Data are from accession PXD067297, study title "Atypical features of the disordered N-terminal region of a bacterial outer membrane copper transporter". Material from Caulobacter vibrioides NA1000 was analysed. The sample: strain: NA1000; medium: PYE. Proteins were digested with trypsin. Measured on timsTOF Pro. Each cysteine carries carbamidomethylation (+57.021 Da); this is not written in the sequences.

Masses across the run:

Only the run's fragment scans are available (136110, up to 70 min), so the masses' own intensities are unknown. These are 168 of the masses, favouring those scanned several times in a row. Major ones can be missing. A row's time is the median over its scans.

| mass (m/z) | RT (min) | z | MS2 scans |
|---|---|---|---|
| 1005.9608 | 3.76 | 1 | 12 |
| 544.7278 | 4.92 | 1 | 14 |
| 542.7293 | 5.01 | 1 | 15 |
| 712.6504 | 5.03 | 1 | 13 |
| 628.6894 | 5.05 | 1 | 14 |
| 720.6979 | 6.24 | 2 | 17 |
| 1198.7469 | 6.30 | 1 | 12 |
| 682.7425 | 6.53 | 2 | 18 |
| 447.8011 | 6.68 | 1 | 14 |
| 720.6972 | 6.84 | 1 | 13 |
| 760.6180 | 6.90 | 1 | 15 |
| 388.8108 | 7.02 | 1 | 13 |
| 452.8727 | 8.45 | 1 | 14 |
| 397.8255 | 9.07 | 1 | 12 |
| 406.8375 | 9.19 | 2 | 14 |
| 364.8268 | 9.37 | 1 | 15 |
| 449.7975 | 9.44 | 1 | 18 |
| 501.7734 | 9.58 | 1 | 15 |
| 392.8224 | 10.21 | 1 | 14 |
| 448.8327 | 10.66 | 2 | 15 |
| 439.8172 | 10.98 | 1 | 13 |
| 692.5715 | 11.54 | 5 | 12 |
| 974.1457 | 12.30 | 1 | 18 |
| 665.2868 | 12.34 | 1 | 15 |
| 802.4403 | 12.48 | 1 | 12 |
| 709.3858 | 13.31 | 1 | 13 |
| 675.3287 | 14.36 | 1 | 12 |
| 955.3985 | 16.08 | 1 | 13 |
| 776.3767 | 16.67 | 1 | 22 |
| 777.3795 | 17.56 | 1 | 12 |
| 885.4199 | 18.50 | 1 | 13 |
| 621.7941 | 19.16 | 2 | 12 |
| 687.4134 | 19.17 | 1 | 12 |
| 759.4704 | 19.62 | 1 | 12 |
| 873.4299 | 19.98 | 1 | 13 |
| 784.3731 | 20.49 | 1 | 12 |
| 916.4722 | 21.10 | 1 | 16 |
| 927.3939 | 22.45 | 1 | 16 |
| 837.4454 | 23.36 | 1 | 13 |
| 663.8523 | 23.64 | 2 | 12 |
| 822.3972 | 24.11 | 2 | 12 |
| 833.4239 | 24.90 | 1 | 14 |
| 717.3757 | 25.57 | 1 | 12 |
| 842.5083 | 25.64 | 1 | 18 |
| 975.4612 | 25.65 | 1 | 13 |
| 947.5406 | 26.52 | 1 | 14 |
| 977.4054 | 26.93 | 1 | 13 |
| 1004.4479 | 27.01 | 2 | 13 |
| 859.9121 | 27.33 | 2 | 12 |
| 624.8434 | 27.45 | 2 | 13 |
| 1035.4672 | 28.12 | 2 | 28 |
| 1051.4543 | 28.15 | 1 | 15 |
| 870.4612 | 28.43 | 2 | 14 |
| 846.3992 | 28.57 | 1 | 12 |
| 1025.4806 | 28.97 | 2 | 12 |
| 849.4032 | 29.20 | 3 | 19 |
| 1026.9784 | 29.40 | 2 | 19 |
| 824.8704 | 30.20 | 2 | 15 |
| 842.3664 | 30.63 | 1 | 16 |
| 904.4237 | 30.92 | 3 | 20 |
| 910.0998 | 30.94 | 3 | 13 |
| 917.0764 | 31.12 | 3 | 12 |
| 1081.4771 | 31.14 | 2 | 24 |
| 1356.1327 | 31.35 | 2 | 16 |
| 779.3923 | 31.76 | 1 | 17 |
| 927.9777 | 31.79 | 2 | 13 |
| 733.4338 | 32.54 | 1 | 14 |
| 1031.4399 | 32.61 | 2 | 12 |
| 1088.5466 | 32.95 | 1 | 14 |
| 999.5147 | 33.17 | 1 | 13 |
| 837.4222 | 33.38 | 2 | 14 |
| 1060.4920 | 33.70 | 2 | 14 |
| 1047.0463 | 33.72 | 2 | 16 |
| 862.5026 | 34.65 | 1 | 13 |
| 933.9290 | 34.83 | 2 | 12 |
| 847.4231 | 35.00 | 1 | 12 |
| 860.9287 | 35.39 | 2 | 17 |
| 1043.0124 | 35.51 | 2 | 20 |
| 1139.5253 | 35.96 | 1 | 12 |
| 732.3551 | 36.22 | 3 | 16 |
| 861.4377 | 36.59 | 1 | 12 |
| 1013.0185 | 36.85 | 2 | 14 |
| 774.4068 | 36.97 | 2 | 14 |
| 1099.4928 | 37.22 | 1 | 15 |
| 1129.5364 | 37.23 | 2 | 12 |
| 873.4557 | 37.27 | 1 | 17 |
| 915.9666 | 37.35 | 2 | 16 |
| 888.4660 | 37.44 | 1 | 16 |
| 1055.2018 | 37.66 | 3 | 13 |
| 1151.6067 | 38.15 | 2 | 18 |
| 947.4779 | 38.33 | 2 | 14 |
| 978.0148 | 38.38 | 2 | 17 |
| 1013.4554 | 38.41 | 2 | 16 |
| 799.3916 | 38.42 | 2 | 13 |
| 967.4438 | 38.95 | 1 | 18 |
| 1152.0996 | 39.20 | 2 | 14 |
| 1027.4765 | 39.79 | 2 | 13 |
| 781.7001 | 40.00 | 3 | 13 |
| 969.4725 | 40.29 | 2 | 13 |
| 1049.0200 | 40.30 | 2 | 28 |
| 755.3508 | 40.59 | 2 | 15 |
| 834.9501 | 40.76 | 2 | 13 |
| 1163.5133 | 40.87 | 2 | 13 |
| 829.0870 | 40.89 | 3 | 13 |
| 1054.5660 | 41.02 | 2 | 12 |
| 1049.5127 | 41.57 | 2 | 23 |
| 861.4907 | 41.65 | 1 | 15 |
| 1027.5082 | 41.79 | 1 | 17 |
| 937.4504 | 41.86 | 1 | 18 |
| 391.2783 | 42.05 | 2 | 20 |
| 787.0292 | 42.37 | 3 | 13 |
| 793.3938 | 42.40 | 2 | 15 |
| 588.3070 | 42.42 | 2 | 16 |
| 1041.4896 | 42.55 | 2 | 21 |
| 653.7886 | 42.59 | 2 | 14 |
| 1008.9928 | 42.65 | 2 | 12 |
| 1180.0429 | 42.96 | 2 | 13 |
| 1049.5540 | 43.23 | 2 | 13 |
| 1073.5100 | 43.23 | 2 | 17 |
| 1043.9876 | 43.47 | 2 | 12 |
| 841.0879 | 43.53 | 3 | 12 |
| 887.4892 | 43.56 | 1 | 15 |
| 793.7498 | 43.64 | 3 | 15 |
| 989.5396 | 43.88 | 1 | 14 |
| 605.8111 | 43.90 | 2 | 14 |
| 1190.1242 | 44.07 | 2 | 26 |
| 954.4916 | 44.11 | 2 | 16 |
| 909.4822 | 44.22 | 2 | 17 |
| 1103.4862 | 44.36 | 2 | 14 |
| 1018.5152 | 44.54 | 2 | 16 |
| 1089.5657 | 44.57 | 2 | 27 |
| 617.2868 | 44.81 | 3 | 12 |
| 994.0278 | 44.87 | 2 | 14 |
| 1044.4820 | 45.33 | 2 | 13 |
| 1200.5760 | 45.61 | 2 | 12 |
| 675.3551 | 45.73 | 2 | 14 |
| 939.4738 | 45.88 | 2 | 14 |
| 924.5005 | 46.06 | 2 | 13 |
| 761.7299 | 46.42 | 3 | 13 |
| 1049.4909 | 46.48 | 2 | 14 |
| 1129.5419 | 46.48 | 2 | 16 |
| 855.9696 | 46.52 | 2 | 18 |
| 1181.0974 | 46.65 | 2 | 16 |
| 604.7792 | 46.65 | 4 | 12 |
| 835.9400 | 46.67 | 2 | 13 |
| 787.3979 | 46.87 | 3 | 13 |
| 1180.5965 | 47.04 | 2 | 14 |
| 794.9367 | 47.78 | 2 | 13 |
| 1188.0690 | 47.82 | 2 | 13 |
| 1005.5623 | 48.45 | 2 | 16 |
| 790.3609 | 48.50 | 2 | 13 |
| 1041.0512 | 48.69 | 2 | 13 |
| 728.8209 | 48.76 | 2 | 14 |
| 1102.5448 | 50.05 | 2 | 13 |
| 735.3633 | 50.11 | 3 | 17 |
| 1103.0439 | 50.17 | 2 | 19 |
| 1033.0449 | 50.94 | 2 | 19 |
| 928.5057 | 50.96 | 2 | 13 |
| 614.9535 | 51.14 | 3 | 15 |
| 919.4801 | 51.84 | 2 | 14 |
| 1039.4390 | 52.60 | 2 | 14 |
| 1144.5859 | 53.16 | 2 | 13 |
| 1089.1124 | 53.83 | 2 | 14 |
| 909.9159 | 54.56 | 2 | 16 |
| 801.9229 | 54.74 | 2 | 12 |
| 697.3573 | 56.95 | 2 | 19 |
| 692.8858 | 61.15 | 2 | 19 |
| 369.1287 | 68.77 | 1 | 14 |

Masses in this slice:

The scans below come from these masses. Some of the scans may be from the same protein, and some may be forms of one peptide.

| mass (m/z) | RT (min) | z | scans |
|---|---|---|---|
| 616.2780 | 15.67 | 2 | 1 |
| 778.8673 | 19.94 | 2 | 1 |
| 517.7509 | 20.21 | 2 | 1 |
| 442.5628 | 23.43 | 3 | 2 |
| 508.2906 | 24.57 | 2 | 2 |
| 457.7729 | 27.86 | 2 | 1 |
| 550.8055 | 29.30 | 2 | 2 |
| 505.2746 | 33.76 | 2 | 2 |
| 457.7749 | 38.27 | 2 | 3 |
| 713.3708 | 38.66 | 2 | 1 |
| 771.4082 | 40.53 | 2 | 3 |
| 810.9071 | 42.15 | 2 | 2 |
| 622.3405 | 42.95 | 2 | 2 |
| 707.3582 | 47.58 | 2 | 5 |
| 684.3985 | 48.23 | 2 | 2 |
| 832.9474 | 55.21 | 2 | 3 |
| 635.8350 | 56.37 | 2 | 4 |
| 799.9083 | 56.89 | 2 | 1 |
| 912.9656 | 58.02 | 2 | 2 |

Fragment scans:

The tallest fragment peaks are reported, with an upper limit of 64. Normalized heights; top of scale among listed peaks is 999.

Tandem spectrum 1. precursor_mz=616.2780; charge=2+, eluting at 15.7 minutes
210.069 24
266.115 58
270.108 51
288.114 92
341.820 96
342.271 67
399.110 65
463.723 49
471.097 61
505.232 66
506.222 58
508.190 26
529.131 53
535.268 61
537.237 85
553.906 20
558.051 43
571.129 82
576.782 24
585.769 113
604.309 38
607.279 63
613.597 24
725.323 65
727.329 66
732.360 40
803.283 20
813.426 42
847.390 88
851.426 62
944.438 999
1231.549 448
Interpreted peaks:
505.232: y5
604.309: y6 +V
732.360: y8 +GA
847.390: y9 +D
944.438: y10 +P
537.237: y11(2+) +E
288.114: b3 +TGE
727.329: b8
463.723: y10-18(2+)
270.108: b3-18
607.279: precursor-18(2+)
1231.549: precursor
Top hit: TGEPDGAVSADGR
Confidence in the match: 99%

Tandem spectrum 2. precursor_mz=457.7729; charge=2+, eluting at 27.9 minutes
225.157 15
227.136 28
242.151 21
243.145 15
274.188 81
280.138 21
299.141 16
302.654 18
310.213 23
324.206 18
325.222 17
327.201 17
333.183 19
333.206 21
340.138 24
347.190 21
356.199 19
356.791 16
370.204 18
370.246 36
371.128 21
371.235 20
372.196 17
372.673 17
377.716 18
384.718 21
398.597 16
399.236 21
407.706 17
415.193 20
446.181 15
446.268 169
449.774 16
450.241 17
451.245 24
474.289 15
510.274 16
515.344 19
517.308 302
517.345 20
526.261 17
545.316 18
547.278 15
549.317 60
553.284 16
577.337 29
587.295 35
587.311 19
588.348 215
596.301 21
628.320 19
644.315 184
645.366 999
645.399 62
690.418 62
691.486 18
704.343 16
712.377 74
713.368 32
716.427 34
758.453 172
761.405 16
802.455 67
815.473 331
Interpreted peaks:
333.183: y3 +SAR
446.268: y4 +L
517.308: y5 +A
588.348: y6 +A
645.366: y7 +G
758.453: y8 +L
815.473: y9 +G
327.201: b4
399.236: y9-18(2+)
242.151: int LGA
Top hit: VGLGAALSAR
Confidence in the match: 99%

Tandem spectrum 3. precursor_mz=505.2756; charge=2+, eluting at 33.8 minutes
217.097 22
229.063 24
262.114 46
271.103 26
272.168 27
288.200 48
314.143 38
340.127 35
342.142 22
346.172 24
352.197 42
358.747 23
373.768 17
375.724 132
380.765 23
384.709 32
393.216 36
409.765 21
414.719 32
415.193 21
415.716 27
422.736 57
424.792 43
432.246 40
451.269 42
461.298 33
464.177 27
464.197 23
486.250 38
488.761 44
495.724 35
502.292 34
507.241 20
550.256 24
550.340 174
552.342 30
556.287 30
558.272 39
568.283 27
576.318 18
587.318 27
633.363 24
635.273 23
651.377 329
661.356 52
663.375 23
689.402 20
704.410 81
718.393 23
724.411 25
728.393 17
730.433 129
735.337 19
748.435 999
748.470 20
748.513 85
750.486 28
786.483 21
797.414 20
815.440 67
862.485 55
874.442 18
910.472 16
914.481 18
Interpreted peaks:
288.200: y2 +IR
451.269: y3 +Y
550.340: y4 +V
651.377: y5 +T
748.435: y6 +P
862.485: y7 +N
262.114: b2 +FN
633.363: y5-18
730.433: y6-18
422.736: y7-18(2+)
342.142: b3-17
Top hit: FNPTVYIR
Confidence in the match: 99%

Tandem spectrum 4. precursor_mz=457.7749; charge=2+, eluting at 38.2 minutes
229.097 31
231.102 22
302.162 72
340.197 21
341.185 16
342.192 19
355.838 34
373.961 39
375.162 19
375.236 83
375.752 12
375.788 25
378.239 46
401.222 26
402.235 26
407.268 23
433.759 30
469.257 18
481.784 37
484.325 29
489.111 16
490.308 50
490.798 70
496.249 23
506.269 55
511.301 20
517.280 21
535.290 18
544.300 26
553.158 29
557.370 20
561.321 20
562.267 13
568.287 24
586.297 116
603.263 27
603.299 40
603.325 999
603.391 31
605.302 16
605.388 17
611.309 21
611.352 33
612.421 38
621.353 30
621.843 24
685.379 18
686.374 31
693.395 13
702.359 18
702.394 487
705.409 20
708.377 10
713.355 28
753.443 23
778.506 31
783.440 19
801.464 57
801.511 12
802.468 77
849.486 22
Interpreted peaks:
375.236: y3 +LSR
506.269: y4 +M
603.325: y5 +P
702.394: y6 +V
801.464: y7 +V
586.297: y5-17
Top hit: IVVPMLSR
Confidence in the match: 99%

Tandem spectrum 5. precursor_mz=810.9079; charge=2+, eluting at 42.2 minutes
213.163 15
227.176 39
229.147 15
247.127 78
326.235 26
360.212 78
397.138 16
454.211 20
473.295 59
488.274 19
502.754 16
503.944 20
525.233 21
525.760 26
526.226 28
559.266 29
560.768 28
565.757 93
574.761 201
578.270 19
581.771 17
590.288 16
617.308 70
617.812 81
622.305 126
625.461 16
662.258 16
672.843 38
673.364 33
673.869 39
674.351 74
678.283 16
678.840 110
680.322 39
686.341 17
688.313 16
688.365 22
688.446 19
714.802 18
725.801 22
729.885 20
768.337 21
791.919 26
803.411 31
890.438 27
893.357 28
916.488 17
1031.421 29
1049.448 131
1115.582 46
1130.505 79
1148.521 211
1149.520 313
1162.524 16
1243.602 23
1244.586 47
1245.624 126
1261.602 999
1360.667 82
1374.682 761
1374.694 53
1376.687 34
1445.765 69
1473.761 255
Interpreted peaks:
247.127: y2 +VE
360.212: y3 +L
473.295: y4 +L
893.357: b8
1049.448: b10 +GV
525.233: b10(2+)
1148.521: b11 +V
574.761: b11(2+)
1261.602: b12 +L
1374.694: b13 +L
1473.761: b14 +V
1130.505: b11-18
565.757: b11-18(2+)
1243.602: b12-18
622.305: b12-18(2+)
678.840: b13-18(2+)
1445.765: a14
227.176: int LL
Top hit: EESPHPTDGVVLLVE
Confidence in the match: 85%
Not ruled out: none of these 15%

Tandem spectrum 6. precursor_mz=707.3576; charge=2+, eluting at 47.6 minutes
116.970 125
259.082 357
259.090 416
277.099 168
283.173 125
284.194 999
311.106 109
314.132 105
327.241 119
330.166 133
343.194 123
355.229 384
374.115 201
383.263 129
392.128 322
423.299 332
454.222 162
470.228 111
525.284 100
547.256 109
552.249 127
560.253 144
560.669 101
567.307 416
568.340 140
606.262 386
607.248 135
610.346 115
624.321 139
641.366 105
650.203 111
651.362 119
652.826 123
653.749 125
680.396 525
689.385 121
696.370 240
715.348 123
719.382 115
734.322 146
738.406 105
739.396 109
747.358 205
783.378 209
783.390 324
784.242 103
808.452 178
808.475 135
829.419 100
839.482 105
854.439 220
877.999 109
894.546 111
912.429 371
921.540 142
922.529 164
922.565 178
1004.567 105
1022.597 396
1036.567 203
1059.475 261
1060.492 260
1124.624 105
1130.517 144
Interpreted peaks:
277.099: y2 +EE
392.128: y3 +D
606.262: y5 +LT
734.322: y6 +Q
1059.475: y9 +PDL
1130.517: y10 +A
284.194: b3 +GLI
355.229: b4 +A
567.307: b6 +PD
680.396: b7 +L
808.452: b8 +Q
921.540: b9 +L
1022.597: b10 +T
259.090: y2-18
374.115: y3-18
1004.567: b10-18
330.166: int LTD
343.194: int QLT
Top hit: GLIAPDLQLTDEE
Confidence in the match: 99%

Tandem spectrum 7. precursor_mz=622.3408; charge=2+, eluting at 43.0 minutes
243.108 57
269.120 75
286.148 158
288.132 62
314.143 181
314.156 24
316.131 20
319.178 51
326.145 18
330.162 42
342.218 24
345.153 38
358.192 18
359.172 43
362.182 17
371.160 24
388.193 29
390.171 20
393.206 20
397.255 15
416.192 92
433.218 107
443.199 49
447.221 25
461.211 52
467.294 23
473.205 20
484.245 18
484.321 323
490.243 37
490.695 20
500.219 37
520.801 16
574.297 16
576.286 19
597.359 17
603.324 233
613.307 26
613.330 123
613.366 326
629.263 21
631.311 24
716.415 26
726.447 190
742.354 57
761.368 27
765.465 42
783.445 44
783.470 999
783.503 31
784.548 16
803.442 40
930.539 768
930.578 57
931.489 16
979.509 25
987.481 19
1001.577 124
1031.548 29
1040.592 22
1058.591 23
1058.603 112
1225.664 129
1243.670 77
Interpreted peaks:
484.321: y4
613.366: y5 +E
726.447: y6 +L
783.470: y7 +G
930.539: y8 +F
1001.577: y9 +A
1058.603: y10 +G
243.108: b4
314.143: b5 +A
461.211: b6 +F
631.311: b8 +GL
467.294: y4-17
765.465: y7-18
1040.592: y10-18
520.801: y10-18(2+)
443.199: b6-18
500.219: b7-18
613.307: b8-18
742.354: b9-18
286.148: a5
433.218: a6
603.324: a8
613.330: precursor-18(2+)
1243.670: precursor
447.221: int FGLE
Top hit: GGAGAFGLEPLVR
Confidence in the match: 99%

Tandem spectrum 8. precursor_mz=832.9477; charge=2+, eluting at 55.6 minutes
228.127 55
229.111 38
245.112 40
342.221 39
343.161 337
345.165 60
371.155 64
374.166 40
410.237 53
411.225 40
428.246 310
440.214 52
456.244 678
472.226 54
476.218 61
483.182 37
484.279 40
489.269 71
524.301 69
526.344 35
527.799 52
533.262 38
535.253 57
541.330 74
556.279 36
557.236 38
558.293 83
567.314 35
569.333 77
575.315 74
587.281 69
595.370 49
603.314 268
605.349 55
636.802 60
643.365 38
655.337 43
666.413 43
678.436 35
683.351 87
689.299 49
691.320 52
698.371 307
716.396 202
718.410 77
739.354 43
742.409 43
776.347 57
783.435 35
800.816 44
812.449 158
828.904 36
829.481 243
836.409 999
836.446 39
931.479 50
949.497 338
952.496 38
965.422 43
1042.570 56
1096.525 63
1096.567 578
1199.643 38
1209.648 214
Interpreted peaks:
739.354: y7
836.409: y8 +P
949.497: y9 +L
1096.567: y10 +F
1209.648: y11 +I
343.161: b3 +IDN
456.244: b4 +L
569.333: b5 +I
716.396: b6 +F
829.481: b7 +L
931.479: y9-18
812.449: b7-17
1199.643: b11-18
428.246: a4
541.330: a5
Top hit: IDNLIFLPGFSTAEK
Confidence in the match: 90%

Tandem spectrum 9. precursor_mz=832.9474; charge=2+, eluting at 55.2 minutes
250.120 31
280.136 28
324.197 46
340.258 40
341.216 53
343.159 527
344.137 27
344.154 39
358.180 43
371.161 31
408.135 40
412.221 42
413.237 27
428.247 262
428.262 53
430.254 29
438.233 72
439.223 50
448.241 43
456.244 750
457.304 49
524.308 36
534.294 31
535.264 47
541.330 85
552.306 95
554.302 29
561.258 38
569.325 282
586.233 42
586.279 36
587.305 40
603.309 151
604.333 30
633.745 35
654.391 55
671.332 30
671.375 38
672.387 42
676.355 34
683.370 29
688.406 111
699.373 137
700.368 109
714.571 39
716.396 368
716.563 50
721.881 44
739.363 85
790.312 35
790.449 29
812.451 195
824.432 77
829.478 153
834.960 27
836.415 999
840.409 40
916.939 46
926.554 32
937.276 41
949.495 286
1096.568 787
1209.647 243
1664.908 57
The same precursor as scan 8 and at about the same time. The peaks in common include scan 8's b5, b6, b7, y7, y8, y9, y10 and y11.
Interpreted peaks:
448.241: y4
535.264: y5 +S
739.363: y7 +GF
836.415: y8 +P
949.495: y9 +L
1096.568: y10 +F
1209.647: y11 +I
343.159: b3 +IDN
456.244: b4 +L
569.325: b5 +I
716.396: b6 +F
829.478: b7 +L
438.233: b4-18
439.223: b4-17
552.306: b5-17
699.373: b6-17
812.451: b7-17
428.247: a4
541.330: a5
824.432: precursor-17(2+)
341.216: int NLI
Top hit: IDNLIFLPGFSTAEK
Confidence in the match: 99%

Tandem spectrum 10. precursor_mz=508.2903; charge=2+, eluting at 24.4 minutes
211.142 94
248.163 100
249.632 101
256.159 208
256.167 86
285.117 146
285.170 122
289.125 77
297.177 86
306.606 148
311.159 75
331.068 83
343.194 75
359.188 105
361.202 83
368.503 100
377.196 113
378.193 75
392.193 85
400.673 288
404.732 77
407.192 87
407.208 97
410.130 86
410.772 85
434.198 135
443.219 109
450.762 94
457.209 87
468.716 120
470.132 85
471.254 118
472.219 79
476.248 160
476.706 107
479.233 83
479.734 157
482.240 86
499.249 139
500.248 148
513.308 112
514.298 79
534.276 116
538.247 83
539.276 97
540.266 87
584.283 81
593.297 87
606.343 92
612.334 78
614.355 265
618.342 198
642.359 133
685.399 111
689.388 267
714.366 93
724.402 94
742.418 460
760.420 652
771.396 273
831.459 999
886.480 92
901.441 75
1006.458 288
Interpreted peaks:
248.163: y2 +TK
618.342: y6
689.388: y7 +A
760.420: y8 +A
831.459: y9 +A
256.167: b3 +ALA
742.418: y8-18
Top hit: ALAAADAALTK
Confidence in the match: 99%

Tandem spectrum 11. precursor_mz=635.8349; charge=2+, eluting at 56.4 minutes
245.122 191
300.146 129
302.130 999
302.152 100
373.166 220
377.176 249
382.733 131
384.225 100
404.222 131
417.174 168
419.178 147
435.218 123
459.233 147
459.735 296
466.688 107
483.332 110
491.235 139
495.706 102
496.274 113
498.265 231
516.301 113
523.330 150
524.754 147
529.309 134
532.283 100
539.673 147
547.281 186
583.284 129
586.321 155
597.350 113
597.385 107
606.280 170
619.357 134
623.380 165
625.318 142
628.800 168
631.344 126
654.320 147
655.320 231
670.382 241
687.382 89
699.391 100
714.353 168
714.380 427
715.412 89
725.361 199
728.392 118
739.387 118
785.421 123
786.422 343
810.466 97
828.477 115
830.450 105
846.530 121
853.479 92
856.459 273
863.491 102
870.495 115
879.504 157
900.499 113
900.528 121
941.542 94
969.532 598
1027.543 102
Interpreted peaks:
302.130: y3 +PGE
373.166: y4 +A
670.382: y7 +LAL
714.380: b7
785.421: b8 +A
969.532: b10 +LA
583.284: b6-18
941.542: a10
417.174: int GPFD
Top hit: ALGPFDLALAPGE
Confidence in the match: 75%
Not ruled out: none of these 25%

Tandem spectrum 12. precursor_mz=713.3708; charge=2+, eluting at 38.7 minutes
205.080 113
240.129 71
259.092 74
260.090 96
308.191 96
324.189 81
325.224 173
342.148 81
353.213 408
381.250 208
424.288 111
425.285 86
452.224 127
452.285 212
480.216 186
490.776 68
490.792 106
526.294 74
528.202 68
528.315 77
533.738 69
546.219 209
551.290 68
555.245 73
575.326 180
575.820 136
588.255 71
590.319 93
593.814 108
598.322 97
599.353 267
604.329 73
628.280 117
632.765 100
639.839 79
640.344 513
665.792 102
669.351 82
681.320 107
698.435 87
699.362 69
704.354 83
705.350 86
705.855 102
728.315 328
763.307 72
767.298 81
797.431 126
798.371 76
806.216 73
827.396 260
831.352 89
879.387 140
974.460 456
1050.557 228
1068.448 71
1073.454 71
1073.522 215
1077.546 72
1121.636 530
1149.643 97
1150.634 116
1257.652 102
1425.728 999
Interpreted peaks:
728.315: y6
827.396: y7 +V
974.460: y8 +F
1073.522: y9 +V
593.814: y10(2+) +L
1257.652: y11 +A
353.213: b4
452.285: b5 +V
599.353: b6 +F
698.435: b7 +V
1050.557: b10 +THN
1149.643: b11 +V
575.326: b11(2+)
639.839: b12(2+) +E
259.092: y2-18
669.351: y12-17(2+)
325.224: a4
424.288: a5
704.354: precursor-18(2+)
1425.728: precursor
381.250: int PALV
452.224: int VTHN
528.315: int PALVF
Top hit: APALVFVTHNVEE
Confidence in the match: 99%

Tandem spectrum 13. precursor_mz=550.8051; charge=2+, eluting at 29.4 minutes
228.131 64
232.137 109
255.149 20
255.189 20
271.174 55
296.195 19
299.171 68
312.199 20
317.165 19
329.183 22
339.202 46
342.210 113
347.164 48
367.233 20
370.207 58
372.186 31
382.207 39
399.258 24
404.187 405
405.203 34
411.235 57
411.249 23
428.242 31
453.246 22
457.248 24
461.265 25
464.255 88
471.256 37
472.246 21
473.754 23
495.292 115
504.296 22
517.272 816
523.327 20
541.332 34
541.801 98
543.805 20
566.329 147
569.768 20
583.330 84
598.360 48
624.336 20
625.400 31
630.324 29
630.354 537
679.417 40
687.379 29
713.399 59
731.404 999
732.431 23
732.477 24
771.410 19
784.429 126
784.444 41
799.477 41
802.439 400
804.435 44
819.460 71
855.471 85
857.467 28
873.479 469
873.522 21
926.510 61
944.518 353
Interpreted peaks:
232.137: y2 +GR
347.164: y3 +D
404.187: y4 +G
517.272: y5 +L
630.354: y6 +I
731.404: y7 +T
802.439: y8 +A
873.479: y9 +A
944.518: y10 +A
228.131: b3 +GVA
299.171: b4 +A
370.207: b5 +A
471.256: b6 +T
713.399: y7-18
784.429: y8-18
855.471: y9-18
428.242: y9-18(2+)
453.246: b6-18
566.329: b7-18
679.417: b8-18
271.174: a4
342.210: a5
541.801: precursor-18(2+)
399.258: int ATIL
Top hit: GVAAATILGDGR
Confidence in the match: 99%

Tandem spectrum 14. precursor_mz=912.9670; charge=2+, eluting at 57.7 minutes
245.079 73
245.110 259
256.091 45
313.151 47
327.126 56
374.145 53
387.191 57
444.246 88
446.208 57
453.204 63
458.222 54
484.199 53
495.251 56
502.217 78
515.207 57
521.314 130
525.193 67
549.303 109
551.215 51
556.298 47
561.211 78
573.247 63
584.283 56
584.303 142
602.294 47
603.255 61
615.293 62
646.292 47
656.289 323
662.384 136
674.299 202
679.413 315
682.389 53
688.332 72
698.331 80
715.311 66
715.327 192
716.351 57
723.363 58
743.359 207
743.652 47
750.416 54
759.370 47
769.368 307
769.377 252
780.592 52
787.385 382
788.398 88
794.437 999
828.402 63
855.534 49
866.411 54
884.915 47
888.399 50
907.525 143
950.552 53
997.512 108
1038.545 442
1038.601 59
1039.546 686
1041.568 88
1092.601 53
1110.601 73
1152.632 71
Interpreted peaks:
245.110: y2 +PE
715.327: y6
828.402: y7 +L
1038.545: y9 +PL
603.255: b6
674.299: b7 +A
787.385: b8 +L
997.512: b10 +PL
1110.601: b11 +L
656.289: b7-18
769.368: b8-18
866.411: b9-18
1092.601: b11-18
679.413: int PLLQNL
Top hit: ATLDDSALPLLQNLDPE
Confidence in the match: 85%
Not ruled out: none of these 15%

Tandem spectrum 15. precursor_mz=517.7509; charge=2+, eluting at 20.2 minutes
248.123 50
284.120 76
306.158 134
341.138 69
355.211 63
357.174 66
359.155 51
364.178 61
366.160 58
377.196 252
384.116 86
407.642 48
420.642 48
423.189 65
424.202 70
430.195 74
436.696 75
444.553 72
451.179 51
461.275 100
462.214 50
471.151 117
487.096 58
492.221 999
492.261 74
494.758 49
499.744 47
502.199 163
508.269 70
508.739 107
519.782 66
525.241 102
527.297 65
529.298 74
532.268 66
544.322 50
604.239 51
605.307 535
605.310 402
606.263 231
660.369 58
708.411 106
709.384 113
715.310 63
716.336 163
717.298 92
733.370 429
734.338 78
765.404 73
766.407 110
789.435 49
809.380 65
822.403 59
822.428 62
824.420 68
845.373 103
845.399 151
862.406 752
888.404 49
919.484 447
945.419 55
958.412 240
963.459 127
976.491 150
Interpreted peaks:
306.158: y2 +MR
377.196: y3 +A
492.221: y4 +D
605.307: y5 +I
733.370: y6 +Q
862.406: y7 +E
963.459: y8 +T
430.195: b4
716.336: y6-17
845.373: y7-17
423.189: y7-17(2+)
284.120: b3-18
508.739: precursor-18(2+)
357.174: int QID
359.155: int TEQ
Top hit: ATEQIDAMR
Confidence in the match: 99%

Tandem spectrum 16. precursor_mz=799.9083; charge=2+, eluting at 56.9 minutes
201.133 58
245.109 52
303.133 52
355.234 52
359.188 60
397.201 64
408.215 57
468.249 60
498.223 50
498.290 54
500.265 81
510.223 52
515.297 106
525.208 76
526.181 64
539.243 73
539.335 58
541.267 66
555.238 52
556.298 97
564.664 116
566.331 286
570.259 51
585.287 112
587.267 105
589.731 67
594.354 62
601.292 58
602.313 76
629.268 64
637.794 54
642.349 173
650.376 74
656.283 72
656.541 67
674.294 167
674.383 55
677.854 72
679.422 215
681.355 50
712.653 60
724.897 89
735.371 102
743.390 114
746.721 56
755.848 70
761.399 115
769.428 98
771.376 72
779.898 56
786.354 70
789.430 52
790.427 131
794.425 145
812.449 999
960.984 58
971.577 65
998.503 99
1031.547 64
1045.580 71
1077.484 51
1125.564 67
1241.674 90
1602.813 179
Interpreted peaks:
602.313: y5
812.449: y7 +PL
674.294: b7
585.287: y5-17
794.425: y7-18
498.223: b5-18
656.283: b7-18
355.234: int LLQ
566.331: int PLLQN
Top hit: ATLDDSALPLLQNLD
Confidence in the match: 60%
Not ruled out: none of these 40%

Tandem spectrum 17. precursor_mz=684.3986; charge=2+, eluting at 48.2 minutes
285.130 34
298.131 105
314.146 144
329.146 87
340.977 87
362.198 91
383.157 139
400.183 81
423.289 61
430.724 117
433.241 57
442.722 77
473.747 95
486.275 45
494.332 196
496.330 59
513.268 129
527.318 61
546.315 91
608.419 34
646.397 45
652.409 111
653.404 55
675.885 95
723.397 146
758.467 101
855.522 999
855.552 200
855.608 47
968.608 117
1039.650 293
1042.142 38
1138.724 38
Interpreted peaks:
362.198: y4
433.241: y5 +A
546.315: y6 +L
758.467: y8 +LV
855.522: y9 +P
968.608: y10 +L
1039.650: y11 +A
1138.724: y12 +V
329.146: b3 +DNV
400.183: b4 +A
513.268: b5 +L
723.397: b7 +PL
383.157: b4-17
675.885: precursor-17(2+)
494.332: int PLVLA
Top hit: DNVALPLVLAGTGK
Confidence in the match: 99%

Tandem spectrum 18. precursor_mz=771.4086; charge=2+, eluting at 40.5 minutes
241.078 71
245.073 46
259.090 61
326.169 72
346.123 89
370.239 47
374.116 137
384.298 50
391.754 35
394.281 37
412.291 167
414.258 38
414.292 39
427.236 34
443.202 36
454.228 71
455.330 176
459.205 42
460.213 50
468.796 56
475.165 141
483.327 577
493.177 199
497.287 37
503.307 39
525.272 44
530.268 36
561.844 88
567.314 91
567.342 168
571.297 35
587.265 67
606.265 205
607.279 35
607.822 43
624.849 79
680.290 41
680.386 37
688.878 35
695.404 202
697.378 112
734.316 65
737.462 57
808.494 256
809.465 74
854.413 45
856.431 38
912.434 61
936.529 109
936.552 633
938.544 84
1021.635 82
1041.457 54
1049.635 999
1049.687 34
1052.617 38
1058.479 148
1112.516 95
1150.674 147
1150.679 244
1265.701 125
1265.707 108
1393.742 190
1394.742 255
Compared with scan 6, the neutral mass is about 128.10 Da heavier. Recurring here: scan 6's y5 and y6. Moved by the same mass: scan 6's b3 to 412.291 (b4 here), b4 to 483.327 (b5 here), b6 to 695.404 (b7 here), b7 to 808.494 (b8 here), b8 to 936.552 (b9 here).
Interpreted peaks:
493.177: y4
606.265: y5 +L
734.316: y6 +Q
412.291: b4
483.327: b5 +A
695.404: b7 +PD
808.494: b8 +L
936.552: b9 +Q
1049.635: b10 +L
1150.679: b11 +T
1265.707: b12 +D
1394.742: b13 +E
259.090: y2-18
374.116: y3-18
475.165: y4-18
1112.516: y10-18
394.281: b4-18
624.849: b12-17(2+)
688.878: b13-18(2+)
384.298: a4
455.330: a5
1021.635: a10
326.169: int PDL
346.123: int TDE
454.228: int PDLQ
459.205: int LTDE
567.314: int PDLQL
Top hit: KGLIAPDLQLTDEE
Confidence in the match: 99%

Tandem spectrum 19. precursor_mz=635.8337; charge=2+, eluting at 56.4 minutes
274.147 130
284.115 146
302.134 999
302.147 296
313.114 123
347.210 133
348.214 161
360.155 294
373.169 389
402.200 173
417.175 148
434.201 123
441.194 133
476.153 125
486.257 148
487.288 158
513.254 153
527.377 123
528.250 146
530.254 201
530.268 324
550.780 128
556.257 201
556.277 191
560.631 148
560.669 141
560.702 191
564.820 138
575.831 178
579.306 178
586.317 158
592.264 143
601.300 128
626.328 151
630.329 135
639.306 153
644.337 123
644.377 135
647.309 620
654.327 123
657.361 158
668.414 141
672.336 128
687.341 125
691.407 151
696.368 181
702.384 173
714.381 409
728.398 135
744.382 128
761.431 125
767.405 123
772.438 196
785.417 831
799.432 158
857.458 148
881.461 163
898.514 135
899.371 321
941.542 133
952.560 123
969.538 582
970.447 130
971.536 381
Interpreted peaks:
302.134: y3 +PGE
373.169: y4 +A
486.257: y5 +L
601.300: b6
714.381: b7 +L
785.417: b8 +A
898.514: b9 +L
969.538: b10 +A
696.368: b7-18
767.405: b8-18
941.542: a10
302.147: int GPF
360.155: int PFD
417.175: int GPFD
657.361: int PFDLAL
Top hit: ALGPFDLALAPGE
Confidence in the match: 70%
Not ruled out: none of these 30%

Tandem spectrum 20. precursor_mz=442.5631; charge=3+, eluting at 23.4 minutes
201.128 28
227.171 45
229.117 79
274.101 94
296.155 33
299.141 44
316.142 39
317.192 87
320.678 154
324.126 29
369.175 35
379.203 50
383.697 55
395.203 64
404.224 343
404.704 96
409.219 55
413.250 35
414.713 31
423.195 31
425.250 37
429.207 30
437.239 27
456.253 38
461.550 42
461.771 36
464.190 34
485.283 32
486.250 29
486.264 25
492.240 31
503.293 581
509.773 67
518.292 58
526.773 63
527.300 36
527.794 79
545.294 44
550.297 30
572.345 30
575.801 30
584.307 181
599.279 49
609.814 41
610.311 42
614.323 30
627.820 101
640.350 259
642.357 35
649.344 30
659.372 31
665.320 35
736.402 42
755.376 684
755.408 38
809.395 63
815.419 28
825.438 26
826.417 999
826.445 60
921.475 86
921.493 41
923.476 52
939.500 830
Interpreted peaks:
317.192: y3 +AAR
404.224: y4 +S
503.293: y5 +V
640.350: y6 +H
320.678: y6(2+)
755.376: y7 +D
826.417: y8 +A
939.500: y9 +L
584.307: y11(2+) +DI
627.820: y12(2+) +S
274.101: b3 +ASD
485.283: y5-18
486.264: y5-17
809.395: y8-17
404.704: y8-18(2+)
921.493: y9-18
575.801: y11-17(2+)
369.175: b4-18
229.117: int DI
324.126: int ADH
395.203: int HVSA
423.195: int ADHV
Top hit: ASDILADHVSAAR
Confidence in the match: 99%

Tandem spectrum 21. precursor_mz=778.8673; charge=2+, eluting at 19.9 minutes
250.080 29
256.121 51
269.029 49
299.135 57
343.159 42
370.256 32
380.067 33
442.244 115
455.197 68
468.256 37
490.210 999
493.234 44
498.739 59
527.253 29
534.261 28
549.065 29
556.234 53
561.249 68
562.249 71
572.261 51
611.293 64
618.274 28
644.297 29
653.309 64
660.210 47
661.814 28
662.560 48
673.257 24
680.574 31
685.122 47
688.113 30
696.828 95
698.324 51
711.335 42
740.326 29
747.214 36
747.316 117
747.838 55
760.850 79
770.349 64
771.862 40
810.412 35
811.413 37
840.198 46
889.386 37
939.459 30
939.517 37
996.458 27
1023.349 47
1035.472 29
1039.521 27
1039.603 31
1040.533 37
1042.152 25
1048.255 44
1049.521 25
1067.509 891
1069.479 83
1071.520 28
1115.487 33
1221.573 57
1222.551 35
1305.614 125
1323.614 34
Interpreted peaks:
490.210: y5
561.249: y6 +A
618.274: y7 +G
747.316: y8 +E
1115.487: y12
442.244: b4
711.335: b7 +PDG
810.412: b8 +V
939.459: b9 +E
996.458: b10 +G
498.739: b10(2+)
1067.509: b11 +A
534.261: b11(2+)
1221.573: b13 +PG
611.293: b13(2+)
661.814: b14(2+) +T
1049.521: b11-18
1305.614: b14-17
653.309: b14-17(2+)
696.828: b15-17(2+)
770.349: precursor-17(2+)
343.159: int GVEG
Top hit: RVADPDGVEGAPGTSE
Confidence in the match: 99%

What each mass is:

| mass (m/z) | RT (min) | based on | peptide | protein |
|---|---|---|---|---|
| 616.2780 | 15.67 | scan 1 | TGEPDGAVSADGR | cobQ |
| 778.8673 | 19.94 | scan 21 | RVADPDGVEGAPGTSE | cobQ |
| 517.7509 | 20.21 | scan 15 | ATEQIDAMR | Organic solvent resistance transport system permease (A0A0H3CEF2) |
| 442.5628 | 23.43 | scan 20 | ASDILADHVSAAR | cheAI |
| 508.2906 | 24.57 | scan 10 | ALAAADAALTK | malK |
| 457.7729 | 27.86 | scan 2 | VGLGAALSAR | malK |
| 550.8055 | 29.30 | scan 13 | GVAAATILGDGR | cheAI |
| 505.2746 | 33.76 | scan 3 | FNPTVYIR | Organic solvent resistance transport system permease (A0A0H3CEF2) |
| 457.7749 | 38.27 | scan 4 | IVVPMLSR | cobQ |
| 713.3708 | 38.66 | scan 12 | APALVFVTHNVEE | malK |
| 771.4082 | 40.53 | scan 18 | KGLIAPDLQLTDEE | cheAI |
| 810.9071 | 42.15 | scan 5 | EESPHPTDGVVLLVE | cheAI |
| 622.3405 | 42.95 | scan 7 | GGAGAFGLEPLVR | cheAI |
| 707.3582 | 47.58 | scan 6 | GLIAPDLQLTDEE | cheAI |
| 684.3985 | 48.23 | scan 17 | DNVALPLVLAGTGK | malK |
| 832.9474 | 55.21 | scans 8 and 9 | IDNLIFLPGFSTAEK | cheAI |
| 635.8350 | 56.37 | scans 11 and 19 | ALGPFDLALAPGE (uncertain) | malK, if the peptide is right |
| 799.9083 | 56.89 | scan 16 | ATLDDSALPLLQNLD (uncertain) | cheAI, if the peptide is right |
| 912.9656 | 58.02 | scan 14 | ATLDDSALPLLQNLDPE | cheAI |

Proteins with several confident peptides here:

- Scans 1, 4 and 21: 3 peptides of Cobyric acid synthase (cobQ, A0A0H3C8A6). These scans cover residues 253-260, 341-356 and 408-420 of its 484 residues.
- Scans 2, 10, 12 and 17: 4 peptides of Maltose/maltodextrin transport ATP-binding protein malK (malK, A0A0H3C9U1). These scans cover residues 88-101, 104-124 and 178-190 of its 249 residues. Scans 11 and 19 may belong here too.
- Scans 3 and 15: 2 peptides of Organic solvent resistance transport system permease (CCNA_03809, A0A0H3CEF2). These scans cover residues 134-142 and 189-196 of its 269 residues.
- Scans 5, 6, 7, 8, 9, 13, 14, 18 and 20: 8 peptides of Chemotaxis protein CheA (cheAI, A0A0H3C5E9). These scans cover residues 51-63, 93-105, 224-240, 535-563, 671-685 and 719-730 of its 762 residues. Scan 16 may belong here too.